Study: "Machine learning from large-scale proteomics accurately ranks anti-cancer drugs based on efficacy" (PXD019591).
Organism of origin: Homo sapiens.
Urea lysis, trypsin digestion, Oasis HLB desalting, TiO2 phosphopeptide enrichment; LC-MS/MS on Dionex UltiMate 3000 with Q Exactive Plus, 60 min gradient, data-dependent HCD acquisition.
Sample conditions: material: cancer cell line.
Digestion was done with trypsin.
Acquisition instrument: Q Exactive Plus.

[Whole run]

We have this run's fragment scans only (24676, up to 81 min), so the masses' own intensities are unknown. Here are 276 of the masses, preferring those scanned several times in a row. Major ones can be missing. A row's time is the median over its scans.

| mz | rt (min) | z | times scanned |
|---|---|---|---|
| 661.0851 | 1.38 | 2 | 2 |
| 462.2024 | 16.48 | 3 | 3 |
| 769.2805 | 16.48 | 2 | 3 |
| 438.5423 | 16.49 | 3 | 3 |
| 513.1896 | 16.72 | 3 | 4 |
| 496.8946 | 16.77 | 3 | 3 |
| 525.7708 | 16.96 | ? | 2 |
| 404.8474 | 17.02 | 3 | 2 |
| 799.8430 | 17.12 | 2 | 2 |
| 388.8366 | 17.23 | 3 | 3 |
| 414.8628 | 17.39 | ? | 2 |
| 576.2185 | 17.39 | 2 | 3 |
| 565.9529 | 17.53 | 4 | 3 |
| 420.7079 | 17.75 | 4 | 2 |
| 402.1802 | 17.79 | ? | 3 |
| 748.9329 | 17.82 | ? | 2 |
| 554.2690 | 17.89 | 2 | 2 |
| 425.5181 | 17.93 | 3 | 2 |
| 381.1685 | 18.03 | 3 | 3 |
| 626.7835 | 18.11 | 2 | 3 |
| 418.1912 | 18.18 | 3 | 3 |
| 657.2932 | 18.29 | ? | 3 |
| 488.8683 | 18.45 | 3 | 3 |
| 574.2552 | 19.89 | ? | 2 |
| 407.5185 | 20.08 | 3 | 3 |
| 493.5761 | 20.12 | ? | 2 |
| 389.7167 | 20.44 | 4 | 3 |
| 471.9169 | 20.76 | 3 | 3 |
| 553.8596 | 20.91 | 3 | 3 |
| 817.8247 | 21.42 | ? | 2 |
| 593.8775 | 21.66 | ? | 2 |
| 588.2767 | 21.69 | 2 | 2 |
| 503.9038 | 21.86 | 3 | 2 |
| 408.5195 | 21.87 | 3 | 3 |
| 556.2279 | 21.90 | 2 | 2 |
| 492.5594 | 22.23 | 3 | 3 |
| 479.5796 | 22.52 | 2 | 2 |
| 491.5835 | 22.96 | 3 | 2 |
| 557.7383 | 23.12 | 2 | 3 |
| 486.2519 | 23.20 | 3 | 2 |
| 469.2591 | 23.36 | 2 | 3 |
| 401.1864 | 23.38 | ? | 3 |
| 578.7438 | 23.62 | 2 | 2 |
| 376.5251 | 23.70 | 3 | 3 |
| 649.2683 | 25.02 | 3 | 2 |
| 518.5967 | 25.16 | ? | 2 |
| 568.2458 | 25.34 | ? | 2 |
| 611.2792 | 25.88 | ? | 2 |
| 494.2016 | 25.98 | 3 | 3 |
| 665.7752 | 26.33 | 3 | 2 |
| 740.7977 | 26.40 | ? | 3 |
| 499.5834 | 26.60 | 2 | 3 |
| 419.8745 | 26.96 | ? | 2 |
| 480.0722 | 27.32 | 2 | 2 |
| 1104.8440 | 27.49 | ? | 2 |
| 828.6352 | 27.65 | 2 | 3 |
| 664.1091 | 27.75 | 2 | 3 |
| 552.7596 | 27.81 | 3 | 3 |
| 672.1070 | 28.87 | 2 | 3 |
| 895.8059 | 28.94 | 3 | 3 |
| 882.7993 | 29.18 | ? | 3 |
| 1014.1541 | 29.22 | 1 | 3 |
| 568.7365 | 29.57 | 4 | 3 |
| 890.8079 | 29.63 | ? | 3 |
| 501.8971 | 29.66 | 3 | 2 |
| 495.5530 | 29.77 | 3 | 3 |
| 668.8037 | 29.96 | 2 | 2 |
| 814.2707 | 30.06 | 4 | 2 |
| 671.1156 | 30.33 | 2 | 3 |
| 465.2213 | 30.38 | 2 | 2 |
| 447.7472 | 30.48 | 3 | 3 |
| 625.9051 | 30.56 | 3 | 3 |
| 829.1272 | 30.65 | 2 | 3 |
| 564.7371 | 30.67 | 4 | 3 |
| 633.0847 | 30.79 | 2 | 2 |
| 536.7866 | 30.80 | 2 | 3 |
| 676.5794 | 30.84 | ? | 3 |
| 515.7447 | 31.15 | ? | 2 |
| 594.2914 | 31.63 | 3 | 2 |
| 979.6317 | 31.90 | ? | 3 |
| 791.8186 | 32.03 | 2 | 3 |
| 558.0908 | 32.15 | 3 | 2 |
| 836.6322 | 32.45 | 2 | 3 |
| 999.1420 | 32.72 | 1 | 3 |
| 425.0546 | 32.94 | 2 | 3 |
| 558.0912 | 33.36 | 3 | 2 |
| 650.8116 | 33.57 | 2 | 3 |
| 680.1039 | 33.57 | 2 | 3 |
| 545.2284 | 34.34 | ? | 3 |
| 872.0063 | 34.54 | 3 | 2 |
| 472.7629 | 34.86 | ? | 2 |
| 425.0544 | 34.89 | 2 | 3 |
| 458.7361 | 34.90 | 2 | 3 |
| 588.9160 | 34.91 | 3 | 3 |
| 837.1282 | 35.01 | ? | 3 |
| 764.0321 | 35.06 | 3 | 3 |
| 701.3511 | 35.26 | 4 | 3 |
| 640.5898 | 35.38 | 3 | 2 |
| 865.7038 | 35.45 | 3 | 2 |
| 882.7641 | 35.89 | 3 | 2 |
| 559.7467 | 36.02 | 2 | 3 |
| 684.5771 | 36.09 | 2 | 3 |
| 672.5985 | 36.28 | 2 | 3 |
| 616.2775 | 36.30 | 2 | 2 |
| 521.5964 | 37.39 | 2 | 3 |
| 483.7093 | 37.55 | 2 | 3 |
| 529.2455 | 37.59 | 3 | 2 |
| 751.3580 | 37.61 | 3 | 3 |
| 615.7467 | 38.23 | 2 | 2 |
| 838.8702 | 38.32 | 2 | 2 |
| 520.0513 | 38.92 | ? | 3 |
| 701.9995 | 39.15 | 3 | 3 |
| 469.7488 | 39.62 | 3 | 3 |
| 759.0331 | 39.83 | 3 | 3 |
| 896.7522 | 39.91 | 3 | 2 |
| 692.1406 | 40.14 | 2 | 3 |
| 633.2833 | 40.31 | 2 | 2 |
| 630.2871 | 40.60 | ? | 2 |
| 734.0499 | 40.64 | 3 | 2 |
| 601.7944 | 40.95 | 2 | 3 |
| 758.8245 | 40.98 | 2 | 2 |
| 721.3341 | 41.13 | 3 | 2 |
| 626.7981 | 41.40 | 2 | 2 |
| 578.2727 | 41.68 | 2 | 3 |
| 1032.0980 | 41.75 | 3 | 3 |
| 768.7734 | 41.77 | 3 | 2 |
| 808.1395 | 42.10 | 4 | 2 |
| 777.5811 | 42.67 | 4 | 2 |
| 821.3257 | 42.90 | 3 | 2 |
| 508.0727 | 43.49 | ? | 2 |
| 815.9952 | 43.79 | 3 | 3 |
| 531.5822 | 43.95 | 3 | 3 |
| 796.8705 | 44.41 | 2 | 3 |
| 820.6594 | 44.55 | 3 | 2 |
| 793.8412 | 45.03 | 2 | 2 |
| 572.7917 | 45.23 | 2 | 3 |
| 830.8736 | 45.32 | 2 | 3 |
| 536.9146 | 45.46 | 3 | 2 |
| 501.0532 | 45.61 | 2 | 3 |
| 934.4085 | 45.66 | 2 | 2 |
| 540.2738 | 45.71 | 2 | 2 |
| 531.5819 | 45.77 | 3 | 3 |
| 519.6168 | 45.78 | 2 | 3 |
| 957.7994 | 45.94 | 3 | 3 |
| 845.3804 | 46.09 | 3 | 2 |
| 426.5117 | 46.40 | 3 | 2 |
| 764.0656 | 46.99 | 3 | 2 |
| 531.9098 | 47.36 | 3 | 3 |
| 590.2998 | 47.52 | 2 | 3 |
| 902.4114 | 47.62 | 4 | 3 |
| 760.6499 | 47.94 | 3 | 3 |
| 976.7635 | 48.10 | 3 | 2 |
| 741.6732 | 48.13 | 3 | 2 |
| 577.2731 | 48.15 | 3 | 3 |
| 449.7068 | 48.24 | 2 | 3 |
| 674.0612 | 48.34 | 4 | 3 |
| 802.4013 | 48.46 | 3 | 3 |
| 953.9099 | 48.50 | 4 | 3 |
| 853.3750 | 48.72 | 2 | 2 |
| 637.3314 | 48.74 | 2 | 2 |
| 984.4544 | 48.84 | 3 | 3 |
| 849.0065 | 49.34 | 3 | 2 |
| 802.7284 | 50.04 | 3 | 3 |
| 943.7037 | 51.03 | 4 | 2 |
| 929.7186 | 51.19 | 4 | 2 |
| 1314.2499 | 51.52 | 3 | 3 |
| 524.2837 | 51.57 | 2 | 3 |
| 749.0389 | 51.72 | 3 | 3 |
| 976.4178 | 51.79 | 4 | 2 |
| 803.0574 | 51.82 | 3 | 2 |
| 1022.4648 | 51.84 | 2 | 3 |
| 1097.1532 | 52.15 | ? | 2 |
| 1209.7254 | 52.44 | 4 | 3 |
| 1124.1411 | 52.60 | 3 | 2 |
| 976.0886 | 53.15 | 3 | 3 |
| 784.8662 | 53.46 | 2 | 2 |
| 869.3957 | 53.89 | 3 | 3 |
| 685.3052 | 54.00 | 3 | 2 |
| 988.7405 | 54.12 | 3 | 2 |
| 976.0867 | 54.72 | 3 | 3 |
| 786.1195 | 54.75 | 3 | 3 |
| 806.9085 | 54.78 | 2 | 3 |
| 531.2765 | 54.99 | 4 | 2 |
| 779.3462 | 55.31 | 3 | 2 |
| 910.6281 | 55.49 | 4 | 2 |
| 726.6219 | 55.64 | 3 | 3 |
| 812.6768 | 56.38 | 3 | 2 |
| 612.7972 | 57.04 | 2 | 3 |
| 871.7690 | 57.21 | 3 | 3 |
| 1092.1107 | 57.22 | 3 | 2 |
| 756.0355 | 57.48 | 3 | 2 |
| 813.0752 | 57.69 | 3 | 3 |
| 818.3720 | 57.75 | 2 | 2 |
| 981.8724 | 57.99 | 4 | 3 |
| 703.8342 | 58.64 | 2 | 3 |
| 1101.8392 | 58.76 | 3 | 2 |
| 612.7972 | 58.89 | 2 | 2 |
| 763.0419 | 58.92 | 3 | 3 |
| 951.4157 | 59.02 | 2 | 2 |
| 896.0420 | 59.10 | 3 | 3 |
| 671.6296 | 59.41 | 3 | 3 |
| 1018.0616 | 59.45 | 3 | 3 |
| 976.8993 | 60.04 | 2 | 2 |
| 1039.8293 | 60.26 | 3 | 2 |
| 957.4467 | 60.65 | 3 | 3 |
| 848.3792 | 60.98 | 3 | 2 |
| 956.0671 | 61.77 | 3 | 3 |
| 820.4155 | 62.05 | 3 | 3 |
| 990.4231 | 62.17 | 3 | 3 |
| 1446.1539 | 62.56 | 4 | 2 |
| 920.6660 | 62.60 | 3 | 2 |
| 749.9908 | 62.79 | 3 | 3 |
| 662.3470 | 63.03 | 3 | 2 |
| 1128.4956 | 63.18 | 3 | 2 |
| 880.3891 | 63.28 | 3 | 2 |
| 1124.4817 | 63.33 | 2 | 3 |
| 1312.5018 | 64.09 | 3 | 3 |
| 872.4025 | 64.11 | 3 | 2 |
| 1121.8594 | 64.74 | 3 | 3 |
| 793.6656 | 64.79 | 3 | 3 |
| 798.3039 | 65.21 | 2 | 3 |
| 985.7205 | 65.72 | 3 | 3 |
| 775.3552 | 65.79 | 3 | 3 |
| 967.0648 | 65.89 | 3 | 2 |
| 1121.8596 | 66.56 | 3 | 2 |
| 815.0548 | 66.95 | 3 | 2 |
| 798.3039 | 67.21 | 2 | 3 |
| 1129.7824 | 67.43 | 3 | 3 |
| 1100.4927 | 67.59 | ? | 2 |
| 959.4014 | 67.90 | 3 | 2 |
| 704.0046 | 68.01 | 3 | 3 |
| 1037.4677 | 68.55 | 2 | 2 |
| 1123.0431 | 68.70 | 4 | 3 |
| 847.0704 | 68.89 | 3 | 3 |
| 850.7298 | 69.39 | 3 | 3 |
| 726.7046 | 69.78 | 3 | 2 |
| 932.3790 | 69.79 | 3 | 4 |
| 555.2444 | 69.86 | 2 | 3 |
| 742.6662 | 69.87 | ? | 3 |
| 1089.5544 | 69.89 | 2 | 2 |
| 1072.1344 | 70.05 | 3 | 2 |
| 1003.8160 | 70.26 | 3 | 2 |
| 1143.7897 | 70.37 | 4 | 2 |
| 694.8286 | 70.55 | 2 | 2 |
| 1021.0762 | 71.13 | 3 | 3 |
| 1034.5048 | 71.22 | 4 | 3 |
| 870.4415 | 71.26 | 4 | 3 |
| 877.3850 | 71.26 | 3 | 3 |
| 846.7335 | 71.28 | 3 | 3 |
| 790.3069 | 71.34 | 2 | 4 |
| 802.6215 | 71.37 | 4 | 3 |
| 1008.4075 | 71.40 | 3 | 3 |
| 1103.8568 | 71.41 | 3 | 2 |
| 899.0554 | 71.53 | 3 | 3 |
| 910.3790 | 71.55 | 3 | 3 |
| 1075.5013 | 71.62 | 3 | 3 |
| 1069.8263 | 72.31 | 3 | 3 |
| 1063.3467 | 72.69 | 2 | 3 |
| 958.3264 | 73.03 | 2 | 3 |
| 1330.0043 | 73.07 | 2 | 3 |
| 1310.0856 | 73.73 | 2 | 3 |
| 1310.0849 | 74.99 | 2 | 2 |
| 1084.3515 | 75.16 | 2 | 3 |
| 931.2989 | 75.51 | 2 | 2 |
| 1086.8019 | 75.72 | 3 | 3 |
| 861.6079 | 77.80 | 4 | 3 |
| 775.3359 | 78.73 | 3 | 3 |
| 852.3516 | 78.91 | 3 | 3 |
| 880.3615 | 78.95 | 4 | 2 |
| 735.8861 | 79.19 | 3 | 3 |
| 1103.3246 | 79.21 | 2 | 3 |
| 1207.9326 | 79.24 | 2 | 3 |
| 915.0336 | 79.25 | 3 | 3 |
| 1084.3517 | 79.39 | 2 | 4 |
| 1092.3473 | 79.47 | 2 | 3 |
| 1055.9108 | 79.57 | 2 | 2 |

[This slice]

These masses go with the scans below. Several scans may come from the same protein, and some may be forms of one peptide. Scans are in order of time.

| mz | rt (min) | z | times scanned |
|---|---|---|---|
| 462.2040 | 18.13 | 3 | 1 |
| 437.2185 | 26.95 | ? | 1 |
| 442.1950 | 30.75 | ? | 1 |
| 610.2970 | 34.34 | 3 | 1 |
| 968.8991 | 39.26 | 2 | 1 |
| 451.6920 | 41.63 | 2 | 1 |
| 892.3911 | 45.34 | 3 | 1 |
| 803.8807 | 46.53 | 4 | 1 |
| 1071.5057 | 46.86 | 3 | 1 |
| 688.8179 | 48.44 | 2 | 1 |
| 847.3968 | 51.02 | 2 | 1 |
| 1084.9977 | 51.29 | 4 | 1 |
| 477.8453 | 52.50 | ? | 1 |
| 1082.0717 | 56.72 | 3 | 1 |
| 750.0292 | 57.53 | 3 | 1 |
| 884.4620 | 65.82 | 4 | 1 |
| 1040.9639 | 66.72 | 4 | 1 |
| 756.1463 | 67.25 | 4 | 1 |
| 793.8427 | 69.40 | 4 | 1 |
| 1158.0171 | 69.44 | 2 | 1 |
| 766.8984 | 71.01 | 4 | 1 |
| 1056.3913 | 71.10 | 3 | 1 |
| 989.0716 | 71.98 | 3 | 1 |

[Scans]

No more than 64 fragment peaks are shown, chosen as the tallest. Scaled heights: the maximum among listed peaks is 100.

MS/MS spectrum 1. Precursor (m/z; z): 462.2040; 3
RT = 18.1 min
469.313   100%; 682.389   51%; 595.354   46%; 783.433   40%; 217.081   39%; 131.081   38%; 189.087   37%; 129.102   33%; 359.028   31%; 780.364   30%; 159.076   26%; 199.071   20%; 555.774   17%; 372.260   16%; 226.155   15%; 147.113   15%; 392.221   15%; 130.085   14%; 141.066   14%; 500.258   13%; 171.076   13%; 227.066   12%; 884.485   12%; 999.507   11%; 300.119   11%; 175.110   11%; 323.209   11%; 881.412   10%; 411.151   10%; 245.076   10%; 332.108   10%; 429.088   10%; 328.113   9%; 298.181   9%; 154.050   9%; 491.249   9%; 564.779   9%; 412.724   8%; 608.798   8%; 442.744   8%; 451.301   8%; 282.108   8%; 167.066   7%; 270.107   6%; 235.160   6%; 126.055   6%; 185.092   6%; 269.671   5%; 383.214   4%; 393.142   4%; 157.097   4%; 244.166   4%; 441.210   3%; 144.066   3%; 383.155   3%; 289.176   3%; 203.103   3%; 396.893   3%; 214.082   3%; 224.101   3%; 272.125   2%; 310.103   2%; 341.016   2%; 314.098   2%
Ion assignments:
- 129.102: y1-H2O
- 130.085: y1-NH3
- 131.081: a2
- 141.066: b2-H2O
- 147.113: y1
- 159.076: b2
- 171.076: int(TS-H2O)
- 185.092: int(TT-H2O)
- 189.087: int(TS)
- 199.071: int(SE-H2O)
- 203.103: int(TT)
- 217.081: int(SE)
- 226.155: int(PK)
- 227.066: int(ED-H2O)
- 235.160: y4^2
- 245.076: int(ED)
- 269.671: y5-H3PO4^2
- 270.107: b3-H2O
- 298.181: y6-H3PO4^2
- 314.098: int(SED-H2O)
- 323.209: int(PPK)
- 332.108: int(SED)
- 372.260: y3
- 392.221: y8-H3PO4^2
- 441.210: y8^2
- 442.744: y9-H3PO4^2
- 451.301: y4-H2O
- 469.313: y4
- 500.258: y10-H3PO4^2
- 564.779: y11-H3PO4^2
- 595.354: y6-H3PO4
- 682.389: y7-H3PO4
- 780.364: y7
- 783.433: y8-H3PO4
- 881.412: y8
- 884.485: y9-H3PO4
- 999.507: y10-H3PO4
ID: ASEDTTSGS[Phospho]PPKK [99%]
Protein: Apoptosis inhibitor 5 (API5, Q9BZZ5)

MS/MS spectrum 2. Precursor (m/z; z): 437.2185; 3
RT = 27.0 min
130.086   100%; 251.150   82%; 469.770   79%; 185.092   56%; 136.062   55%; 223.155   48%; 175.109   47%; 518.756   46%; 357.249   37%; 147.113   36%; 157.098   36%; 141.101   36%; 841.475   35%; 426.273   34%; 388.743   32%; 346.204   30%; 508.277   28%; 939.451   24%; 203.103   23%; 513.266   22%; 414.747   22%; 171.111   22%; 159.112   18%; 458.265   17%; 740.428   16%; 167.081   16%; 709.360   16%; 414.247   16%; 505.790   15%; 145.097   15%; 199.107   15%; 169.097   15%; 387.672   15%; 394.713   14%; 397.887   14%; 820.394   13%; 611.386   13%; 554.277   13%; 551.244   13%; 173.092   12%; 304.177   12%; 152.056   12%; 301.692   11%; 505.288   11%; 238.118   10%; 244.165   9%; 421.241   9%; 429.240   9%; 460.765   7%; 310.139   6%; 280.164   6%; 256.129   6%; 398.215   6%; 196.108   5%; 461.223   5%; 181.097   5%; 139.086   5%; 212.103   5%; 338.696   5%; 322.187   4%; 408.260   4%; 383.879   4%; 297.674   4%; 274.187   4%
Ion assignments:
- 130.086: y1-NH3
- 141.101: int(AP-CO)
- 145.097: int(TA-CO)
- 147.113: y1
- 169.097: int(AP)
- 171.111: int(PT-CO)
- 173.092: int(TA)
- 175.109: a2
- 181.097: int(PT-H2O)
- 185.092: b2-H2O
- 199.107: int(PT)
- 203.103: b2
- 256.129: b3-H2O
- 357.249: y3
- 421.241: y8-H3PO4^2
- 426.273: y4-H3PO4
- 461.223: y8-H2O^2
- 469.770: y9-H3PO4^2
- 505.288: y10-H3PO4^2
- 513.266: int(PTEGK)
- 518.756: y9^2
- 554.277: y10^2
- 611.386: y6-H3PO4
- 709.360: y6
- 740.428: y7-H3PO4
- 820.394: y7-H2O
- 841.475: y8-H3PO4
- 939.451: y8
ID: TTAPTEGKS[Phospho]PLK [99%]
Protein: RNA-binding protein 15 (RBM15, Q96T37)

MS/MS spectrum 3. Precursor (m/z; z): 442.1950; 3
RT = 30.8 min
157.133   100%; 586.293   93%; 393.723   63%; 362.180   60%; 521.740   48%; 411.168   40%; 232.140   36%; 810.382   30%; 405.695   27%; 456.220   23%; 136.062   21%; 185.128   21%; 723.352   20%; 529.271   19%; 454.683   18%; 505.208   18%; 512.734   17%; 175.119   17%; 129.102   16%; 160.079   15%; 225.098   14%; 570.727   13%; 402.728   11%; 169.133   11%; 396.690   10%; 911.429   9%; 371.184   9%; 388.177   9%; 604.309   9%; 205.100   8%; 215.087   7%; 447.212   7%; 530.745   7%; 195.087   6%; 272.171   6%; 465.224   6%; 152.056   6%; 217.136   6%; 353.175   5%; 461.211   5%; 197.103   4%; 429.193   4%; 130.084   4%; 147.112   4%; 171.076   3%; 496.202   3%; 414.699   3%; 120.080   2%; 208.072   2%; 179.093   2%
Ion assignments:
- 157.133: a2
- 175.119: y1
- 185.128: b2
- 195.087: int(HG)
- 197.103: int(SH-CO)
- 225.098: int(SH)
- 232.140: y2
- 362.180: y7-H3PO4^2
- 405.695: y8-H3PO4^2
- 411.168: y7^2
- 454.683: y8^2
- 456.220: y9-H3PO4^2
- 496.202: y9-H2O^2
- 505.208: y9^2
- 521.740: y10-H3PO4^2
- 529.271: y5-H3PO4
- 570.727: y10^2
- 586.293: y6-H3PO4
- 723.352: y7-H3PO4
- 810.382: y8-H3PO4
- 911.429: y9-H3PO4
ID: ALMTSHGS[Phospho]VEGR [99%]
Protein: Protein ECT2 (ECT2, Q9H8V3)

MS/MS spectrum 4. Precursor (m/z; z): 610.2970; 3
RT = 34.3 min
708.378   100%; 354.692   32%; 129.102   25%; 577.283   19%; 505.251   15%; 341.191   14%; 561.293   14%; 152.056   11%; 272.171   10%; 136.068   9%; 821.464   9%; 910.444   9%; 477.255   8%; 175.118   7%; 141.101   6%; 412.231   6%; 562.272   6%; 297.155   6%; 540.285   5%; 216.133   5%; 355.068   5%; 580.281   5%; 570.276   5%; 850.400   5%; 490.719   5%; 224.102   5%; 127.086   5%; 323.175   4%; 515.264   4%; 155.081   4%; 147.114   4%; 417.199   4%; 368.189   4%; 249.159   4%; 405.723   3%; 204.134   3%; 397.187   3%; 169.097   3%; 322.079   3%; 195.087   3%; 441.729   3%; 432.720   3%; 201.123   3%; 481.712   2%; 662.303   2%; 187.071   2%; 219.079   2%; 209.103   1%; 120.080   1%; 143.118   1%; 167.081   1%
Ion assignments:
- 127.086: int(PG-CO)
- 129.102: y1-H2O
- 141.101: int(PA-CO)
- 147.114: y1
- 155.081: int(PG)
- 169.097: int(PA)
- 195.087: int(HG)
- 204.134: y2
- 209.103: int(AH)
- 216.133: int(SK)
- 219.079: b2
- 297.155: int(PAQ)
- 322.079: int(PGS[Phospho])
- 341.191: y3
- 354.692: y7^2
- 368.189: int(PAQA)
- 412.231: y4
- 505.251: int(PAQAH)
- 540.285: y5
- 562.272: int(PAQAHG)
- 570.276: b6-H3PO4
- 708.378: y7
- 821.464: y8
- 910.444: b10-H3PO4
ID: MSKPGS[Phospho]PGSVIPAQAHGK [85%]; MSKPGSPGS[Phospho]VIPAQAHGK [15%]
Protein: Inactive histone-lysine N-methyltransferase 2E (KMT2E, Q8IZD2)

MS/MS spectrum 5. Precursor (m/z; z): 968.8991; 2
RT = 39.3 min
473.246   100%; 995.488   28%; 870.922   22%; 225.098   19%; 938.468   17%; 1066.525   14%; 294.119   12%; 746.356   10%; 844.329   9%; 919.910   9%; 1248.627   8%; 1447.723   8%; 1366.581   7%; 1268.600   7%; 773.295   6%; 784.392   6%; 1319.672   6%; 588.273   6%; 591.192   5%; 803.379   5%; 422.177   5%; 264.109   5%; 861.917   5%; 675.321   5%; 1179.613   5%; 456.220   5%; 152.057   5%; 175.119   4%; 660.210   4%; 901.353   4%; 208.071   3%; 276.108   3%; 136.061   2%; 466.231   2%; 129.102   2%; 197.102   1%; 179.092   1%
Ion assignments:
- 175.119: y1
- 197.102: a2
- 225.098: b2
- 294.119: b3-H3PO4
- 422.177: b4-H3PO4
- 456.220: y4-NH3
- 466.231: int(PGPVD)
- 473.246: y4
- 588.273: y5
- 591.192: b5
- 660.210: b6-H3PO4
- 773.295: b7-H3PO4
- 784.392: y7
- 844.329: b8-H3PO4
- 901.353: b9-H3PO4
- 919.910: prec-H3PO4^2
- 938.468: y9
- 995.488: y10
- 1066.525: y11
- 1179.613: y12
- 1248.627: y13-H3PO4
- 1319.672: y14-H3PO4
- 1366.581: b14-H3PO4
- 1447.723: y15-H3PO4
ID: SHS[Phospho]QAS[Phospho]LAGPGPVDPSNR [99%]
Protein: Cingulin (CGN, Q9P2M7)

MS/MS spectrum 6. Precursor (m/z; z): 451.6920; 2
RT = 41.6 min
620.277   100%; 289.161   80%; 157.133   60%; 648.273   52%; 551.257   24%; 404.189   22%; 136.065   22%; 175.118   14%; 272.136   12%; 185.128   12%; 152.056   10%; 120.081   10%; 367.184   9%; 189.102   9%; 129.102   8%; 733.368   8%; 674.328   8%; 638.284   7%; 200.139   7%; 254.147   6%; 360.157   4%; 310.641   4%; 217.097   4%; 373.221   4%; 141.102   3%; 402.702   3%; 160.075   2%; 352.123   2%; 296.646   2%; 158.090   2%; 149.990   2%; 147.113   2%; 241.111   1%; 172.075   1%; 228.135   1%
Ion assignments:
- 120.081: immonium F
- 157.133: a2
- 158.090: y1-NH3
- 175.118: y1
- 185.128: b2
- 254.147: b3-H3PO4
- 272.136: y2-NH3
- 289.161: y2
- 310.641: y5-H3PO4^2
- 352.123: b3
- 367.184: y6-H3PO4^2
- 402.702: prec-H3PO4^2
- 404.189: y3
- 551.257: y4
- 620.277: y5-H3PO4
- 733.368: y6-H3PO4
ID: ALS[Phospho]FDNR [99%]
Protein: Protein kinase C epsilon type (PRKCE, Q02156)

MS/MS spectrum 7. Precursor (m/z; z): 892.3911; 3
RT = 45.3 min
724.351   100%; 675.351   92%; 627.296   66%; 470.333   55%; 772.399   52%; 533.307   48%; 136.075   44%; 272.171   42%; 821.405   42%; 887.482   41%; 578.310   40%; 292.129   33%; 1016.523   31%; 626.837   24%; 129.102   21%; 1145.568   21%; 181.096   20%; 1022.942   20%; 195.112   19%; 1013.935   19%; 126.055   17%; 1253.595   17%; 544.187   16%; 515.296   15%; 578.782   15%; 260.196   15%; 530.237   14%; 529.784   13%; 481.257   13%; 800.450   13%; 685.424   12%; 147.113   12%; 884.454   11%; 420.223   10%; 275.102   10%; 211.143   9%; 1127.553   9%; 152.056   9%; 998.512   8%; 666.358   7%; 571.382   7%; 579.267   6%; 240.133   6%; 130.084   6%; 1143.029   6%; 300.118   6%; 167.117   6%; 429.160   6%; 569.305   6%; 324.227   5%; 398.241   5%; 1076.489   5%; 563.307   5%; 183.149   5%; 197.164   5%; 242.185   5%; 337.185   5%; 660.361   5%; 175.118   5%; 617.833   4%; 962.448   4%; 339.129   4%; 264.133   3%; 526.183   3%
Ion assignments:
- 129.102: y1-H2O
- 130.084: y1-NH3
- 136.075: immonium Y
- 147.113: y1
- 242.185: y2-H2O
- 260.196: y2
- 264.133: a2
- 275.102: b2-NH3
- 292.129: b2
- 300.118: int(PSD)
- 324.227: int(PLL)
- 420.223: b3
- 429.160: int(PSDE)
- 470.333: y4
- 515.296: b4-H2O
- 530.237: b9-NH3^2
- 533.307: b4
- 544.187: int(PSDED)
- 571.382: y5
- 685.424: y6
- 800.450: y7
- 887.482: y8
- 998.512: y9-H2O
- 1016.523: y9
- 1022.942: y19-H3PO4^2
- 1076.489: b9
- 1127.553: y10-H2O
- 1145.568: y10
ID: YQKLPSDEDES[Phospho]GTEESDNTPLLK [90%]; YQKLPSDEDESGT[Phospho]EESDNTPLLK [5%]
Protein: Kinase D-interacting substrate of 220 kDa (KIDINS220, Q9ULH0)

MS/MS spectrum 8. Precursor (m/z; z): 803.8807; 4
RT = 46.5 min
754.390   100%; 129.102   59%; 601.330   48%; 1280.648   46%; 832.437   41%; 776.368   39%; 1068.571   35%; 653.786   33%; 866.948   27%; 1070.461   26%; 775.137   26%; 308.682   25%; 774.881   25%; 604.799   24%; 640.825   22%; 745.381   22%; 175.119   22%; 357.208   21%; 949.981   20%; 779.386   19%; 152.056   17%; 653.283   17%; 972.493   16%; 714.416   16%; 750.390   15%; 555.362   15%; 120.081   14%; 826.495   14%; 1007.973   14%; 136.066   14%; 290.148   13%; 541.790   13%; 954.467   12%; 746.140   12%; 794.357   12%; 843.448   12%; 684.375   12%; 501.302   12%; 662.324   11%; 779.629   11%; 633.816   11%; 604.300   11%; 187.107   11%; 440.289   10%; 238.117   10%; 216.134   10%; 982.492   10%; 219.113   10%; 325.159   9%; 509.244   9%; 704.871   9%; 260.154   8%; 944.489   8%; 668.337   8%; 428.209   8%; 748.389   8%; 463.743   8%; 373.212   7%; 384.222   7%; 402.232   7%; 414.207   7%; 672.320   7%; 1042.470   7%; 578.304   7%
Ion assignments:
- 175.119: y1
- 290.148: y2
- 325.159: b3
- 384.222: int(PASK)
- 509.244: b5
- 601.330: y5
- 640.825: y12^2
- 672.320: y19^3
- 704.871: y13^2
- 714.416: y6
- 748.389: y14^2
- 776.368: b8-H3PO4
- 779.386: prec-H3PO4^4
- 832.437: y16^2
- 843.448: y7
- 866.948: y17-H3PO4^2
- 972.493: b10-H3PO4
- 1007.973: y19^2
- 1042.470: a10
- 1068.571: y10
- 1070.461: b10
- 1280.648: y12
ID: [Gln->pyro-Glu]-QGRPSPTS[Phospho]PVKPSS[Phospho]PASKPDGPAELPLTDR [80%]; [Gln->pyro-Glu]-QGRPSPT[Phospho]SPVKPSS[Phospho]PASKPDGPAELPLTDR [10%]
Protein: Rap guanine nucleotide exchange factor 1 (RAPGEF1, Q13905)

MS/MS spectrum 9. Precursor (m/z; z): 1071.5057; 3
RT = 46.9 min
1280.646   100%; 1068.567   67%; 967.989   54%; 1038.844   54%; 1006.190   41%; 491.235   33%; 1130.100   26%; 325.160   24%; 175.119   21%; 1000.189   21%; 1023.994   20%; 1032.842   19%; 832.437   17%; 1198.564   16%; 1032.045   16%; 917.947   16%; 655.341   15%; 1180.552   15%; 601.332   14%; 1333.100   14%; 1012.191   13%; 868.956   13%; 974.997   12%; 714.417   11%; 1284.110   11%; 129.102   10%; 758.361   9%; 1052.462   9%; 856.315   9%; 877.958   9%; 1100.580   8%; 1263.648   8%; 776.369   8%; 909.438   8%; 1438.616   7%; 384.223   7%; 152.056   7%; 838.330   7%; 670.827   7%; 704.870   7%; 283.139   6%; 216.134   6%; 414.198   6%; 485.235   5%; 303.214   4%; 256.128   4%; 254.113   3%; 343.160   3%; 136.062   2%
Ion assignments:
- 175.119: y1
- 216.134: int(SK)
- 256.128: int(SPA)
- 325.160: b3
- 343.160: int(SSPA)
- 384.223: int(PASK)
- 491.235: b5-H3PO4
- 601.332: y5
- 704.870: y13^2
- 714.417: y6
- 832.437: y16^2
- 917.947: b18-H3PO4^2
- 967.989: y19^2
- 1023.994: b20-H3PO4^2
- 1032.045: y20^2
- 1038.844: prec-H3PO4^3
- 1052.462: b10-H3PO4
- 1068.567: y10
- 1130.100: y22^2
- 1180.552: b11-H3PO4
- 1263.648: y25-H3PO4^2
- 1280.646: y12
ID: [Gln->pyro-Glu]-QGRPS[Phospho]PTS[Phospho]PVKPSSPASKPDGPAELPLTDR [75%]; [Gln->pyro-Glu]-QGRPS[Phospho]PT[Phospho]SPVKPSSPASKPDGPAELPLTDR [10%]
Protein: Rap guanine nucleotide exchange factor 1 (RAPGEF1, Q13905)

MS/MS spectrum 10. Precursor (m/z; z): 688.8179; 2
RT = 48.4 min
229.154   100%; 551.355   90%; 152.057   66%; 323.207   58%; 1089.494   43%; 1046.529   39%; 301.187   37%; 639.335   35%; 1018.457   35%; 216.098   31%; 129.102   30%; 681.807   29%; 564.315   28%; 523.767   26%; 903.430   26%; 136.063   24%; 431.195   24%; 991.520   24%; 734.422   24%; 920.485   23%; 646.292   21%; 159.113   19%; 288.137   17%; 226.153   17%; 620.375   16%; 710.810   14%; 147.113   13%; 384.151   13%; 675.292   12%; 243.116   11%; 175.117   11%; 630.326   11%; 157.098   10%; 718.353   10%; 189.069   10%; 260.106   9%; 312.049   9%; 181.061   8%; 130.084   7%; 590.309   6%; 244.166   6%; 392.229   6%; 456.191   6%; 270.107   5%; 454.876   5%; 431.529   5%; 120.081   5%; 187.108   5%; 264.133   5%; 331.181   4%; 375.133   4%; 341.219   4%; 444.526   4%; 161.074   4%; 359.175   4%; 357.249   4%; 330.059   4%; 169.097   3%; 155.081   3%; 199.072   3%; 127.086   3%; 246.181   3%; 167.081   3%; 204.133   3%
Ion assignments: no ion series assigned
ID: none found

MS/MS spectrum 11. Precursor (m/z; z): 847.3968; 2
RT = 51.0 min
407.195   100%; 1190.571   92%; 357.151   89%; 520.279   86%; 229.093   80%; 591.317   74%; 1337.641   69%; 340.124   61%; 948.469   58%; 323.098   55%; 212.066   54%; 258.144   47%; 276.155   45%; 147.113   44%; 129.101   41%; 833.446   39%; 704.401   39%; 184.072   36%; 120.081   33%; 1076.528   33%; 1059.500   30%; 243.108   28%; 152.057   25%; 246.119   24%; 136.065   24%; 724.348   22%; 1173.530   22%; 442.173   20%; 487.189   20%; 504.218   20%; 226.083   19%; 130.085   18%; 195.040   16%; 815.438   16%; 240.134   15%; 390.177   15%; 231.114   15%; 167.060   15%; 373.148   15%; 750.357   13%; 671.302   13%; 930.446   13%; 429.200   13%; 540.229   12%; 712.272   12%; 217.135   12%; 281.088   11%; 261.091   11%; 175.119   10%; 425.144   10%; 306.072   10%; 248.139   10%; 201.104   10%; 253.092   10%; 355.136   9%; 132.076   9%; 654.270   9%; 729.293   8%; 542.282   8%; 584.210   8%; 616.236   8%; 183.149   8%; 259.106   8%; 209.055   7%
Ion assignments:
- 120.081: immonium F
- 129.101: y1-H2O
- 130.085: y1-NH3
- 147.113: y1
- 212.066: b2-NH3
- 229.093: b2
- 243.108: int(NQ)
- 258.144: y2-H2O
- 261.091: int(ME)
- 276.155: y2
- 340.124: b3-NH3
- 357.151: b3
- 390.177: int(NQF)
- 407.195: y3
- 429.200: int(DELA)
- 487.189: b4-NH3
- 504.218: b4
- 520.279: y4
- 591.317: y5
- 704.401: y6
- 724.348: y12-H2O^2
- 729.293: b6-NH3
- 815.438: y7-H2O
- 833.446: y7
- 948.469: y8
- 1059.500: y9-NH3
- 1076.528: y9
- 1190.571: y10
- 1337.641: y11
ID: NNQFNQDELALMEK [99%]
Protein: Tumor necrosis factor alpha-induced protein 8 (TNFAIP8, O95379)

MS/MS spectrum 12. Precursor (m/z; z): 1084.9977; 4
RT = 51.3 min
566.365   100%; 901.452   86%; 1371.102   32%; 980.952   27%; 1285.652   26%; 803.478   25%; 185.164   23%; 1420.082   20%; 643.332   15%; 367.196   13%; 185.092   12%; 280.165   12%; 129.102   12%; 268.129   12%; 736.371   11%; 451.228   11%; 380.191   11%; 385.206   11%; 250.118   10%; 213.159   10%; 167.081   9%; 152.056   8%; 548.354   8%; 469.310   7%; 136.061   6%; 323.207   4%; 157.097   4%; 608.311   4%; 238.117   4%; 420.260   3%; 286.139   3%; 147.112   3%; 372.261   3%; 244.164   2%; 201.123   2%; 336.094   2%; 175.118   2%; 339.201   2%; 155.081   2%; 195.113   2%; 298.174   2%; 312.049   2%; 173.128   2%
Ion assignments:
- 129.102: y1-H2O
- 147.112: y1
- 155.081: int(PG)
- 157.097: int(PS-CO)
- 167.081: int(PS-H2O)
- 173.128: int(SI-CO)
- 185.092: int(PS)
- 185.164: a2
- 195.113: int(PP)
- 201.123: int(SI)
- 213.159: b2
- 268.129: int(PST-H2O)
- 280.165: int(LPS-H2O)
- 286.139: int(PST)
- 298.174: int(LPS)
- 323.207: int(PPK)
- 336.094: int(PGT[Phospho])
- 372.261: y3
- 380.191: int(PGPQ)
- 385.206: int(PSIS)
- 420.260: int(PPPK)
- 451.228: y8^2
- 469.310: y4
- 566.365: y5
- 643.332: y12^2
- 803.478: y8-H3PO4
- 901.452: y8
- 1285.652: y12
ID: VLPSISLS[Phospho]PGPQPPKS[Phospho]PGPHSEEEDEAEPSTVPGT[Phospho]PPPKK [20%]; VLPS[Phospho]ISLS[Phospho]PGPQPPKSPGPHSEEEDEAEPSTVPGT[Phospho]PPPKK [5%]; VLPS[Phospho]ISLSPGPQPPKS[Phospho]PGPHSEEEDEAEPSTVPGT[Phospho]PPPKK [5%]; VLPSIS[Phospho]LS[Phospho]PGPQPPKSPGPHSEEEDEAEPSTVPGT[Phospho]PPPKK [5%]
Protein: Cell cycle checkpoint control protein RAD9A (RAD9A, Q99638), if the peptide is right

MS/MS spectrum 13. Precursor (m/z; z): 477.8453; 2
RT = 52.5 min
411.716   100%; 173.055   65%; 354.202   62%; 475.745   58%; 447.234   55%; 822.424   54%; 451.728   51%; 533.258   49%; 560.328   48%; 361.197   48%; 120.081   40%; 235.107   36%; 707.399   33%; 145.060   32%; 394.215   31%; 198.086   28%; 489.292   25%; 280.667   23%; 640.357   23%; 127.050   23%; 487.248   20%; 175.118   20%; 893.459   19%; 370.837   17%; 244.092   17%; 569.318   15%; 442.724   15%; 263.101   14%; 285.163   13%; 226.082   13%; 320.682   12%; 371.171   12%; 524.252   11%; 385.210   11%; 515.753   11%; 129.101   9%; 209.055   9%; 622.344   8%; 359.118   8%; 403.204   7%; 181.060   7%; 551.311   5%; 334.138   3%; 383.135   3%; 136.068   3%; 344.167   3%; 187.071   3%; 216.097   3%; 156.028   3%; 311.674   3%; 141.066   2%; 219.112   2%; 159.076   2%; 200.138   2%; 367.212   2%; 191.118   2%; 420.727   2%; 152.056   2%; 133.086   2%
Ion assignments: no ion series assigned
ID: unknown

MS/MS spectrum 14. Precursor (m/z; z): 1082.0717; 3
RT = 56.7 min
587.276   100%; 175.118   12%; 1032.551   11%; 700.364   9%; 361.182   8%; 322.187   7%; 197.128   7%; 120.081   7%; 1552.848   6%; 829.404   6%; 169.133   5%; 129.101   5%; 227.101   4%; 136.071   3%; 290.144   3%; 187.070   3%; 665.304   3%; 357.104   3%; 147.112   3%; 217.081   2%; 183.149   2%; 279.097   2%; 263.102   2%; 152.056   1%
Ion assignments:
- 120.081: immonium F
- 175.118: y1
- 187.070: int(EG)
- 217.081: int(DT)
- 227.101: int(PE)
- 263.102: int(FD)
- 279.097: b2
- 290.144: y2
- 361.182: y3
- 587.276: y5
- 700.364: y6
- 829.404: y7
ID: YDTNNNEEEEGEQFDFDS[Phospho]GDEIPEADR [75%]; YDT[Phospho]NNNEEEEGEQFDFDSGDEIPEADR [10%]
Protein: Rho guanine nucleotide exchange factor 10 (ARHGEF10, O15013)

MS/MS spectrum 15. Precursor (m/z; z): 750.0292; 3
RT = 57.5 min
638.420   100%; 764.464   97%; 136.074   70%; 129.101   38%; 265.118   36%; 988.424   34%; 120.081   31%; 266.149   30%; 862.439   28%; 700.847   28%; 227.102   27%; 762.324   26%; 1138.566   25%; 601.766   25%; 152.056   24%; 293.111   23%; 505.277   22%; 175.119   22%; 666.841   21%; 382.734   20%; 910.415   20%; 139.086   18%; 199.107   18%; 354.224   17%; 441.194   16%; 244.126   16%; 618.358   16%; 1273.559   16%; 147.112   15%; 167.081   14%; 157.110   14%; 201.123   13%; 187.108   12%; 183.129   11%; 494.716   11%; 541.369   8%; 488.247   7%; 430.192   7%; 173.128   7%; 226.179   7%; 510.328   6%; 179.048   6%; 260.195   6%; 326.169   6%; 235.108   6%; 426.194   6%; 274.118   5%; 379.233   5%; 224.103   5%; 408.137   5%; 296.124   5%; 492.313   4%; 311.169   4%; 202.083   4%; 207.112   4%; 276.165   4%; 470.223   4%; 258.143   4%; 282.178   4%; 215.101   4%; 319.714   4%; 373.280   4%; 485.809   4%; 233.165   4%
Ion assignments:
- 129.101: y1-H2O
- 136.074: immonium Y
- 147.112: y1
- 187.108: int(VD-CO)
- 199.107: int(PE-CO)
- 215.101: int(VD)
- 227.102: int(PE)
- 244.126: int(DK)
- 260.195: y2
- 265.118: a2
- 266.149: int(PPA)
- 282.178: int(PAL)
- 293.111: b2
- 319.714: y6^2
- 326.169: int(PEV)
- 354.224: y7-H3PO4^2
- 373.280: y3
- 379.233: int(PPAL)
- 382.734: y8-H3PO4^2
- 408.137: b3
- 430.192: b7^2
- 441.194: int(PEVD)
- 470.223: int(EDKP)
- 492.313: int(PPALL)
- 494.716: b8^2
- 541.369: y5
- 601.766: b10^2
- 638.420: y6
- 762.324: b6
- 764.464: y8-H3PO4
- 862.439: y8
- 988.424: b8
- 1273.559: b11
ID: YEDKPEPEVDALGS[Phospho]PPALLK [99%]
Protein: Very large A-kinase anchor protein (CRYBG3, Q68DQ2)

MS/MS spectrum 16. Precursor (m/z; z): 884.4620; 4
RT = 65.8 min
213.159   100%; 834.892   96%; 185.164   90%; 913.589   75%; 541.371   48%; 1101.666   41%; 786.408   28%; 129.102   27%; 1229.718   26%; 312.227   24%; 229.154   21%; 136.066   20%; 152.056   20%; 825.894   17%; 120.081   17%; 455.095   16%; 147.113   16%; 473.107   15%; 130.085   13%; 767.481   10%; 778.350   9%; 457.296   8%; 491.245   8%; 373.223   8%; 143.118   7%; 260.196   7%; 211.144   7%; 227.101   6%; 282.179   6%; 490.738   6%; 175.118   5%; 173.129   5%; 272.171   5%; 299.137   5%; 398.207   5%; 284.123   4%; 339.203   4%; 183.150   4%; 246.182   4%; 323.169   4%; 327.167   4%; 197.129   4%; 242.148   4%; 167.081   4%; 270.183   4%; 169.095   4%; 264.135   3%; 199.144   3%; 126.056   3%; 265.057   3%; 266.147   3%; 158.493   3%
Ion assignments:
- 120.081: immonium F
- 129.102: y1-H2O
- 130.085: y1-NH3
- 147.113: y1
- 169.095: int(PA)
- 183.150: int(PL-CO)
- 185.164: a2
- 199.144: int(VV)
- 211.144: int(PL)
- 213.159: b2
- 242.148: int(IQ)
- 260.196: y2
- 270.183: int(VVA)
- 282.179: int(PLA)
- 284.123: int(PAD)
- 312.227: b3
- 373.223: int(PFK)
- 457.296: y8^2
- 541.371: y5
- 913.589: y8
- 1101.666: y10
- 1229.718: y11
ID: IVVAGNNEDVS[Phospho]FSRPADLDLIQSTPFKPLALK [45%]; IVVAGNNEDVSFS[Phospho]RPADLDLIQSTPFKPLALK [45%]
Protein: Mitochondrial fission factor (MFF, Q9GZY8)

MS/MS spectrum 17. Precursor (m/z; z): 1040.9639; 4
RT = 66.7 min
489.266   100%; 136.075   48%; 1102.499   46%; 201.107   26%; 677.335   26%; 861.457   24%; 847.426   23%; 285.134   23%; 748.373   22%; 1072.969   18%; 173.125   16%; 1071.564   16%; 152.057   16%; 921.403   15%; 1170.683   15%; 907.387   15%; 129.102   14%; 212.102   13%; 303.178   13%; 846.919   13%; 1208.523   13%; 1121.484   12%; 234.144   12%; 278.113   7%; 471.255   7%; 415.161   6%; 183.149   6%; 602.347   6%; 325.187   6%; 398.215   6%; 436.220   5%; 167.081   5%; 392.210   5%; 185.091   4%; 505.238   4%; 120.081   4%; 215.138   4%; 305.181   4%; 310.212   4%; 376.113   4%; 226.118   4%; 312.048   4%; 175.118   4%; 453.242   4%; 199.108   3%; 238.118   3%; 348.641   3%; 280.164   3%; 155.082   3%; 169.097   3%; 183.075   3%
Ion assignments:
- 120.081: immonium F
- 129.102: y1-H2O
- 234.144: y2
- 285.134: b2
- 305.181: y3
- 325.187: int(PNL)
- 392.210: y4
- 398.215: b3
- 453.242: int(PNLQ)
- 471.255: y5-H2O
- 489.266: y5
- 602.347: y6
- 1071.564: y11-H3PO4
- 1121.484: b19-H3PO4^2
ID: FHINWEDNTEKLEDAES[Phospho]SNPNLQSLLS[Phospho]TDALPSASK [25%]; FHINWEDNTEKLEDAESS[Phospho]NPNLQSLLS[Phospho]TDALPSASK [15%]; FHINWEDNTEKLEDAES[Phospho]SNPNLQSLLST[Phospho]DALPSASK [15%]; FHINWEDNT[Phospho]EKLEDAESSNPNLQSLLS[Phospho]TDALPSASK [15%]
Protein: Histone chaperone ASF1A (ASF1A, Q9Y294), if the peptide is right

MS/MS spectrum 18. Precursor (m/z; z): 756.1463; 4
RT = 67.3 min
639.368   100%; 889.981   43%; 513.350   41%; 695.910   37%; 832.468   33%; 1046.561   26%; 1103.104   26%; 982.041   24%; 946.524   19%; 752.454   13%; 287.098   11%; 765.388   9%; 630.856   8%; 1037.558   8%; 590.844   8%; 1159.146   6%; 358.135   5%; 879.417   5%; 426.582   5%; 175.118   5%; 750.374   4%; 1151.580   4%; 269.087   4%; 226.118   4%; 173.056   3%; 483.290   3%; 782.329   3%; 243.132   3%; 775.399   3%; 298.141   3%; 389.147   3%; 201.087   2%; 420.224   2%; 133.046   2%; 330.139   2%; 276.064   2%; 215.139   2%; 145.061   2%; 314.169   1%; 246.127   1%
Ion assignments:
- 145.061: a2
- 173.056: b2
- 175.118: y1
- 201.087: int(EA)
- 215.139: int(TL)
- 243.132: int(LE)
- 269.087: b3-H2O
- 276.064: int(DC[Carbamidomethyl])
- 287.098: b3
- 314.169: int(LEA)
- 330.139: a4
- 358.135: b4
- 389.147: int(LDC[Carbamidomethyl])
- 426.582: y11^3
- 513.350: y4
- 590.844: y10^2
- 630.856: y11-NH3^2
- 639.368: y11^2
- 695.910: y12^2
- 752.454: y13^2
- 832.468: y14^2
- 889.981: y15^2
- 946.524: y16^2
- 982.041: y17^2
- 1037.558: y18-H2O^2
- 1046.561: y18^2
- 1103.104: y19^2
ID: DGNASGTTLLEALDC[Carbamidomethyl]ILPPTRPTDKPLR [99%]
Protein: Elongation factor 1-alpha 1 (EEF1A1, P68104) (or a close relative)

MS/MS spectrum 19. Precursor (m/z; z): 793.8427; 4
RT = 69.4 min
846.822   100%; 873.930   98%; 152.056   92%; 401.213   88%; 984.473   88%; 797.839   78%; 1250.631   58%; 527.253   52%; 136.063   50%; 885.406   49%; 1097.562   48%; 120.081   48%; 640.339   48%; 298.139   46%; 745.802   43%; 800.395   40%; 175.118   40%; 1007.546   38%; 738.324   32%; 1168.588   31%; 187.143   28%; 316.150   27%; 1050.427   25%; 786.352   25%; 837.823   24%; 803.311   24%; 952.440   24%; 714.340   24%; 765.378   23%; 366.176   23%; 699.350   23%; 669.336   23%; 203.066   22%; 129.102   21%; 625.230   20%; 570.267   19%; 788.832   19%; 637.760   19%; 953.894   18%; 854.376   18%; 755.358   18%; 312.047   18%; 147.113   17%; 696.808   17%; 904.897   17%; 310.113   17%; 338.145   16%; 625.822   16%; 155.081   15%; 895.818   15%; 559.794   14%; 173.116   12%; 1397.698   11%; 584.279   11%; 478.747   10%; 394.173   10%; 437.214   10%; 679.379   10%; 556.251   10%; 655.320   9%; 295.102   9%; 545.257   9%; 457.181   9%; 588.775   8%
Ion assignments:
- 120.081: immonium F
- 175.118: y1
- 203.066: b2
- 298.139: b3-H2O
- 310.113: int(DGH)
- 316.150: b3
- 401.213: y3
- 457.181: int(DGHF)
- 527.253: y5-H3PO4
- 625.230: y5
- 637.760: y11-H3PO4^2
- 640.339: y6-H3PO4
- 738.324: y6
- 745.802: y13-H3PO4^2
- 755.358: y7-H3PO4
- 803.311: y14-H3PO4^2
- 846.822: y15-H3PO4^2
- 885.406: b8
- 895.818: y15^2
- 953.894: y17-H3PO4^2
- 984.473: b9
- 1050.427: y9-H3PO4
- 1097.562: b10
- 1168.588: b11
ID: DSLLDGHFVLATLSDTDSHS[Phospho]QDLGS[Phospho]PER [85%]; DSLLDGHFVLATLSDTDS[Phospho]HSQDLGS[Phospho]PER [10%]
Protein: Cell cycle checkpoint control protein RAD9A (RAD9A, Q99638)

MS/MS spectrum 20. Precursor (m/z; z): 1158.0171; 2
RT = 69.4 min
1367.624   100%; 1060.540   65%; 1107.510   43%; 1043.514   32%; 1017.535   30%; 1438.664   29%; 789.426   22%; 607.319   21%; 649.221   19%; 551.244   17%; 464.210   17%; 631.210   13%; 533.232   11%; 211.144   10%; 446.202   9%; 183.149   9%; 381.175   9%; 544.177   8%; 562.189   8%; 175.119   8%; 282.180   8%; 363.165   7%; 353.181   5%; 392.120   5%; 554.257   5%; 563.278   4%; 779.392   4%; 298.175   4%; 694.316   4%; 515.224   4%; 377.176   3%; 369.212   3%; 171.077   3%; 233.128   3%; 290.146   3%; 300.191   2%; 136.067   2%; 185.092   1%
Ion assignments:
- 175.119: y1
- 183.149: int(PL-CO)
- 185.092: int(SP)
- 211.144: int(PL)
- 282.180: int(PLA)
- 290.146: y2
- 298.175: int(SPL)
- 369.212: int(SPLA)
- 377.176: y3
- 381.175: b4-H3PO4
- 392.120: b3
- 446.202: y4-H2O
- 464.210: y4
- 554.257: y10^2
- 562.189: b5-H2O
- 563.278: y5
- 649.221: b6-H2O
- 694.316: y6
- 779.392: b8-H3PO4
- 1107.510: y10
- 1367.624: y12
- 1438.664: y13
ID: [Gln->pyro-Glu]-QLS[Phospho]STSPLAPYPTSQMVSSDR [80%]; [Gln->pyro-Glu]-QLSS[Phospho]TSPLAPYPTSQMVSSDR [10%]
Protein: CREB-regulated transcription coactivator 3 (CRTC3, Q6UUV7)

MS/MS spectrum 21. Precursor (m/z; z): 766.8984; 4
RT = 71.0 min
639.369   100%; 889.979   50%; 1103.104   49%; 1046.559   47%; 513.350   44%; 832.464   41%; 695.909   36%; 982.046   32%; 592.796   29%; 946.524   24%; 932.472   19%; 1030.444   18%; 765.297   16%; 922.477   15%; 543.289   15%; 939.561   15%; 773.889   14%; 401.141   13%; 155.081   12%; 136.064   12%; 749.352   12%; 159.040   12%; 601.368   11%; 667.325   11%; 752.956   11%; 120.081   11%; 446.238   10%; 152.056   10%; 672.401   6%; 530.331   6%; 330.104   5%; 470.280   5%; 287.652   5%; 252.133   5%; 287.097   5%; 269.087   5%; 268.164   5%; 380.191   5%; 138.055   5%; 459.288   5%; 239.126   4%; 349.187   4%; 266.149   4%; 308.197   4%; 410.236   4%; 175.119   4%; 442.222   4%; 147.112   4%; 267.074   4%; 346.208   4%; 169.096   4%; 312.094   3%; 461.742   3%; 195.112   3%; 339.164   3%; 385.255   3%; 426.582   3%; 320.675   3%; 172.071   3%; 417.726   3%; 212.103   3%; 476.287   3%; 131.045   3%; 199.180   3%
Compared with scan 18, the neutral mass is about 43.01 Da heavier. Shared peaks include that scan's y11^3, y12^2, y14^2, y15^2, y16^2, y17^2, y18^2 and y19^2. Shifted by that mass: scan 18's b3 to 330.104, b4 to 401.141.
Ion assignments:
- 131.045: a1
- 159.040: b1
- 172.071: int(GN)
- 175.119: y1
- 195.112: int(PP)
- 308.197: int(LPP)
- 312.094: b3-H2O
- 330.104: b3
- 385.255: y3
- 401.141: b4
- 426.582: y11^3
- 513.350: y4
- 639.369: y11^2
- 695.909: y12^2
- 832.464: y14^2
- 889.979: y15^2
- 946.524: y16^2
- 982.046: y17^2
- 1046.559: y18^2
- 1103.104: y19^2
ID: [Carbamyl]-DGNASGTTLLEALDC[Carbamidomethyl]ILPPTRPTDKPLR [60%]
Protein: Elongation factor 1-alpha 1 (EEF1A1, P68104) (or a close relative), if the peptide is right

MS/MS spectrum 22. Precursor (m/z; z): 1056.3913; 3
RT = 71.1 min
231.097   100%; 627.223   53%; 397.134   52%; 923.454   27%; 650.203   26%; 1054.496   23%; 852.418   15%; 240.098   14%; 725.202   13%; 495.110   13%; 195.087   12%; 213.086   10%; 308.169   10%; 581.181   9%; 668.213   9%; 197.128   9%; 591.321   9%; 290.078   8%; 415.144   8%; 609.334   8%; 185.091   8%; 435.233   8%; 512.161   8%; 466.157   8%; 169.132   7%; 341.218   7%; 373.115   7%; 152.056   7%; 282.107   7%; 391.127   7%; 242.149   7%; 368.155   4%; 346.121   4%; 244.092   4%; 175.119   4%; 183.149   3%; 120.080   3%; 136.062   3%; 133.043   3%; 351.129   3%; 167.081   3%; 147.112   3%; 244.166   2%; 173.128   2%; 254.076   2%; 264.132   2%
Ion assignments:
- 133.043: immonium C(cam)
- 195.087: b2
- 213.086: y2-H2O
- 231.097: y2
- 242.149: int(LQ)
- 244.092: int(QD)
- 290.078: int(C[Carbamidomethyl]E)
- 308.169: b3
- 346.121: y3
- 373.115: int(C[Carbamidomethyl]ET-H2O)
- 391.127: int(C[Carbamidomethyl]ET)
- 415.144: y4-H3PO4
- 495.110: y4-H2O
- 591.321: b6-H2O
- 609.334: b6
- 627.223: y6-H3PO4
- 725.202: y6
- 852.418: b8
- 923.454: b9
- 1054.496: b10
ID: GHLTSLQDAMC[Carbamidomethyl]ETMEQQLS[Phospho]SDPDS[Phospho]DPD [55%]; GHLTSLQDAMC[Carbamidomethyl]ET[Phospho]MEQQLSSDPDS[Phospho]DPD [20%]; GHLTSLQDAMC[Carbamidomethyl]ETMEQQLSS[Phospho]DPDS[Phospho]DPD [15%]
Protein: Chaperone Ric-8A (RIC8A, Q9NPQ8)

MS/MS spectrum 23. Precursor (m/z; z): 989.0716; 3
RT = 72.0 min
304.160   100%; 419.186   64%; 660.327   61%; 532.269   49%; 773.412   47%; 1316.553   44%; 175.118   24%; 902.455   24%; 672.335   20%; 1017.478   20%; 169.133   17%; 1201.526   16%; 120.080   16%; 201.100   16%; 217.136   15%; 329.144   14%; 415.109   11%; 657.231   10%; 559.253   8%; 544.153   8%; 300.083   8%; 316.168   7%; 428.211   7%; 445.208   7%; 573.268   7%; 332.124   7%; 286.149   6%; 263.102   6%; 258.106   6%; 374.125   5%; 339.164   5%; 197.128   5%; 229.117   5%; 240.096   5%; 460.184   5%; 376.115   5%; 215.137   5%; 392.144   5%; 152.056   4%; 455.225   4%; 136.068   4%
Ion assignments:
- 120.080: immonium F
- 175.118: y1
- 217.136: a2
- 229.117: int(DL)
- 240.096: int(EQ-H2O)
- 258.106: int(EQ)
- 263.102: int(FD)
- 286.149: y2-H2O
- 304.160: y2
- 316.168: b3
- 329.144: int(AEQ)
- 332.124: int(MAE)
- 376.115: int(MED)
- 392.144: int(DEF)
- 419.186: y3
- 428.211: int(AEQV)
- 445.208: b4
- 460.184: int(MAEQ)
- 532.269: y4
- 573.268: b5
- 660.327: y5
- 672.335: b6
- 773.412: y6
- 902.455: y7
- 1017.478: y8
- 1201.526: y10-H3PO4
- 1316.553: y11-H3PO4
ID: LMAEQVMEDEFDLDS[Phospho]DDELQIDER [99%]
Protein: Histone lysine demethylase PHF8 (PHF8, Q9UPP1)

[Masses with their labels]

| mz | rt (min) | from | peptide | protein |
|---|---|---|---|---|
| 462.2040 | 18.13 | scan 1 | ASEDTTSGS[Phospho]PPKK | API5 |
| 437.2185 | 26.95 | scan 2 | TTAPTEGKS[Phospho]PLK | RBM15 |
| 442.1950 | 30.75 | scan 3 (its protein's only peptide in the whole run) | ALMTSHGS[Phospho]VEGR | ECT2 (rests on one peptide) |
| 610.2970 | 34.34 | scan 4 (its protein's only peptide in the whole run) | MSKPGS[Phospho]PGSVIPAQAHGK (site uncertain) | KMT2E (rests on one peptide) |
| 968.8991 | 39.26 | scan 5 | SHS[Phospho]QAS[Phospho]LAGPGPVDPSNR | CGN |
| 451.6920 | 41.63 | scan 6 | ALS[Phospho]FDNR | PRKCE |
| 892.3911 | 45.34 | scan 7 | YQKLPSDEDES[Phospho]GTEESDNTPLLK (site uncertain) | KIDINS220 |
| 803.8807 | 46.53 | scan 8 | [Gln->pyro-Glu]-QGRPSPTS[Phospho]PVKPSS[Phospho]PASKPDGPAELPLTDR (site uncertain) | RAPGEF1 |
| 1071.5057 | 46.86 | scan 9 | [Gln->pyro-Glu]-QGRPS[Phospho]PTS[Phospho]PVKPSSPASKPDGPAELPLTDR (site uncertain) | RAPGEF1 |
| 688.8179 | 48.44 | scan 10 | unknown | - |
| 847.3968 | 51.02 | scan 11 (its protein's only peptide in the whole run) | NNQFNQDELALMEK | TNFAIP8 (rests on one peptide) |
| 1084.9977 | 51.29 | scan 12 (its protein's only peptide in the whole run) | VLPSISLS[Phospho]PGPQPPKS[Phospho]PGPHSEEEDEAEPSTVPGT[Phospho]PPPKK (only a guess) | RAD9A, if the peptide is right (rests on one peptide) |
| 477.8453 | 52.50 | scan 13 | unknown | - |
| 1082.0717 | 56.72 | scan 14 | YDTNNNEEEEGEQFDFDS[Phospho]GDEIPEADR (site uncertain) | ARHGEF10 |
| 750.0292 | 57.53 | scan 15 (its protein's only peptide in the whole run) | YEDKPEPEVDALGS[Phospho]PPALLK | CRYBG3 (rests on one peptide) |
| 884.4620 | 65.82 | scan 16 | IVVAGNNEDVS[Phospho]FSRPADLDLIQSTPFKPLALK (site uncertain) | MFF |
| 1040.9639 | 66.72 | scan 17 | FHINWEDNTEKLEDAES[Phospho]SNPNLQSLLS[Phospho]TDALPSASK (only a guess) | ASF1A, if the peptide is right |
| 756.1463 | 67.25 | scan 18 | DGNASGTTLLEALDC[Carbamidomethyl]ILPPTRPTDKPLR | EEF1A1 (or a close relative) |
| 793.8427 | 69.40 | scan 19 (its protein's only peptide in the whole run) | DSLLDGHFVLATLSDTDSHS[Phospho]QDLGS[Phospho]PER (site uncertain) | RAD9A (rests on one peptide) |
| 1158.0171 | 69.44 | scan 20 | [Gln->pyro-Glu]-QLS[Phospho]STSPLAPYPTSQMVSSDR (site uncertain) | CRTC3 |
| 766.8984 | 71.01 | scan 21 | [Carbamyl]-DGNASGTTLLEALDC[Carbamidomethyl]ILPPTRPTDKPLR (uncertain) | EEF1A1 (or a close relative), if the peptide is right |
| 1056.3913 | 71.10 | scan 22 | GHLTSLQDAMC[Carbamidomethyl]ETMEQQLS[Phospho]SDPDS[Phospho]DPD (site uncertain) | RIC8A |
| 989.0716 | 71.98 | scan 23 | LMAEQVMEDEFDLDS[Phospho]DDELQIDER | PHF8 |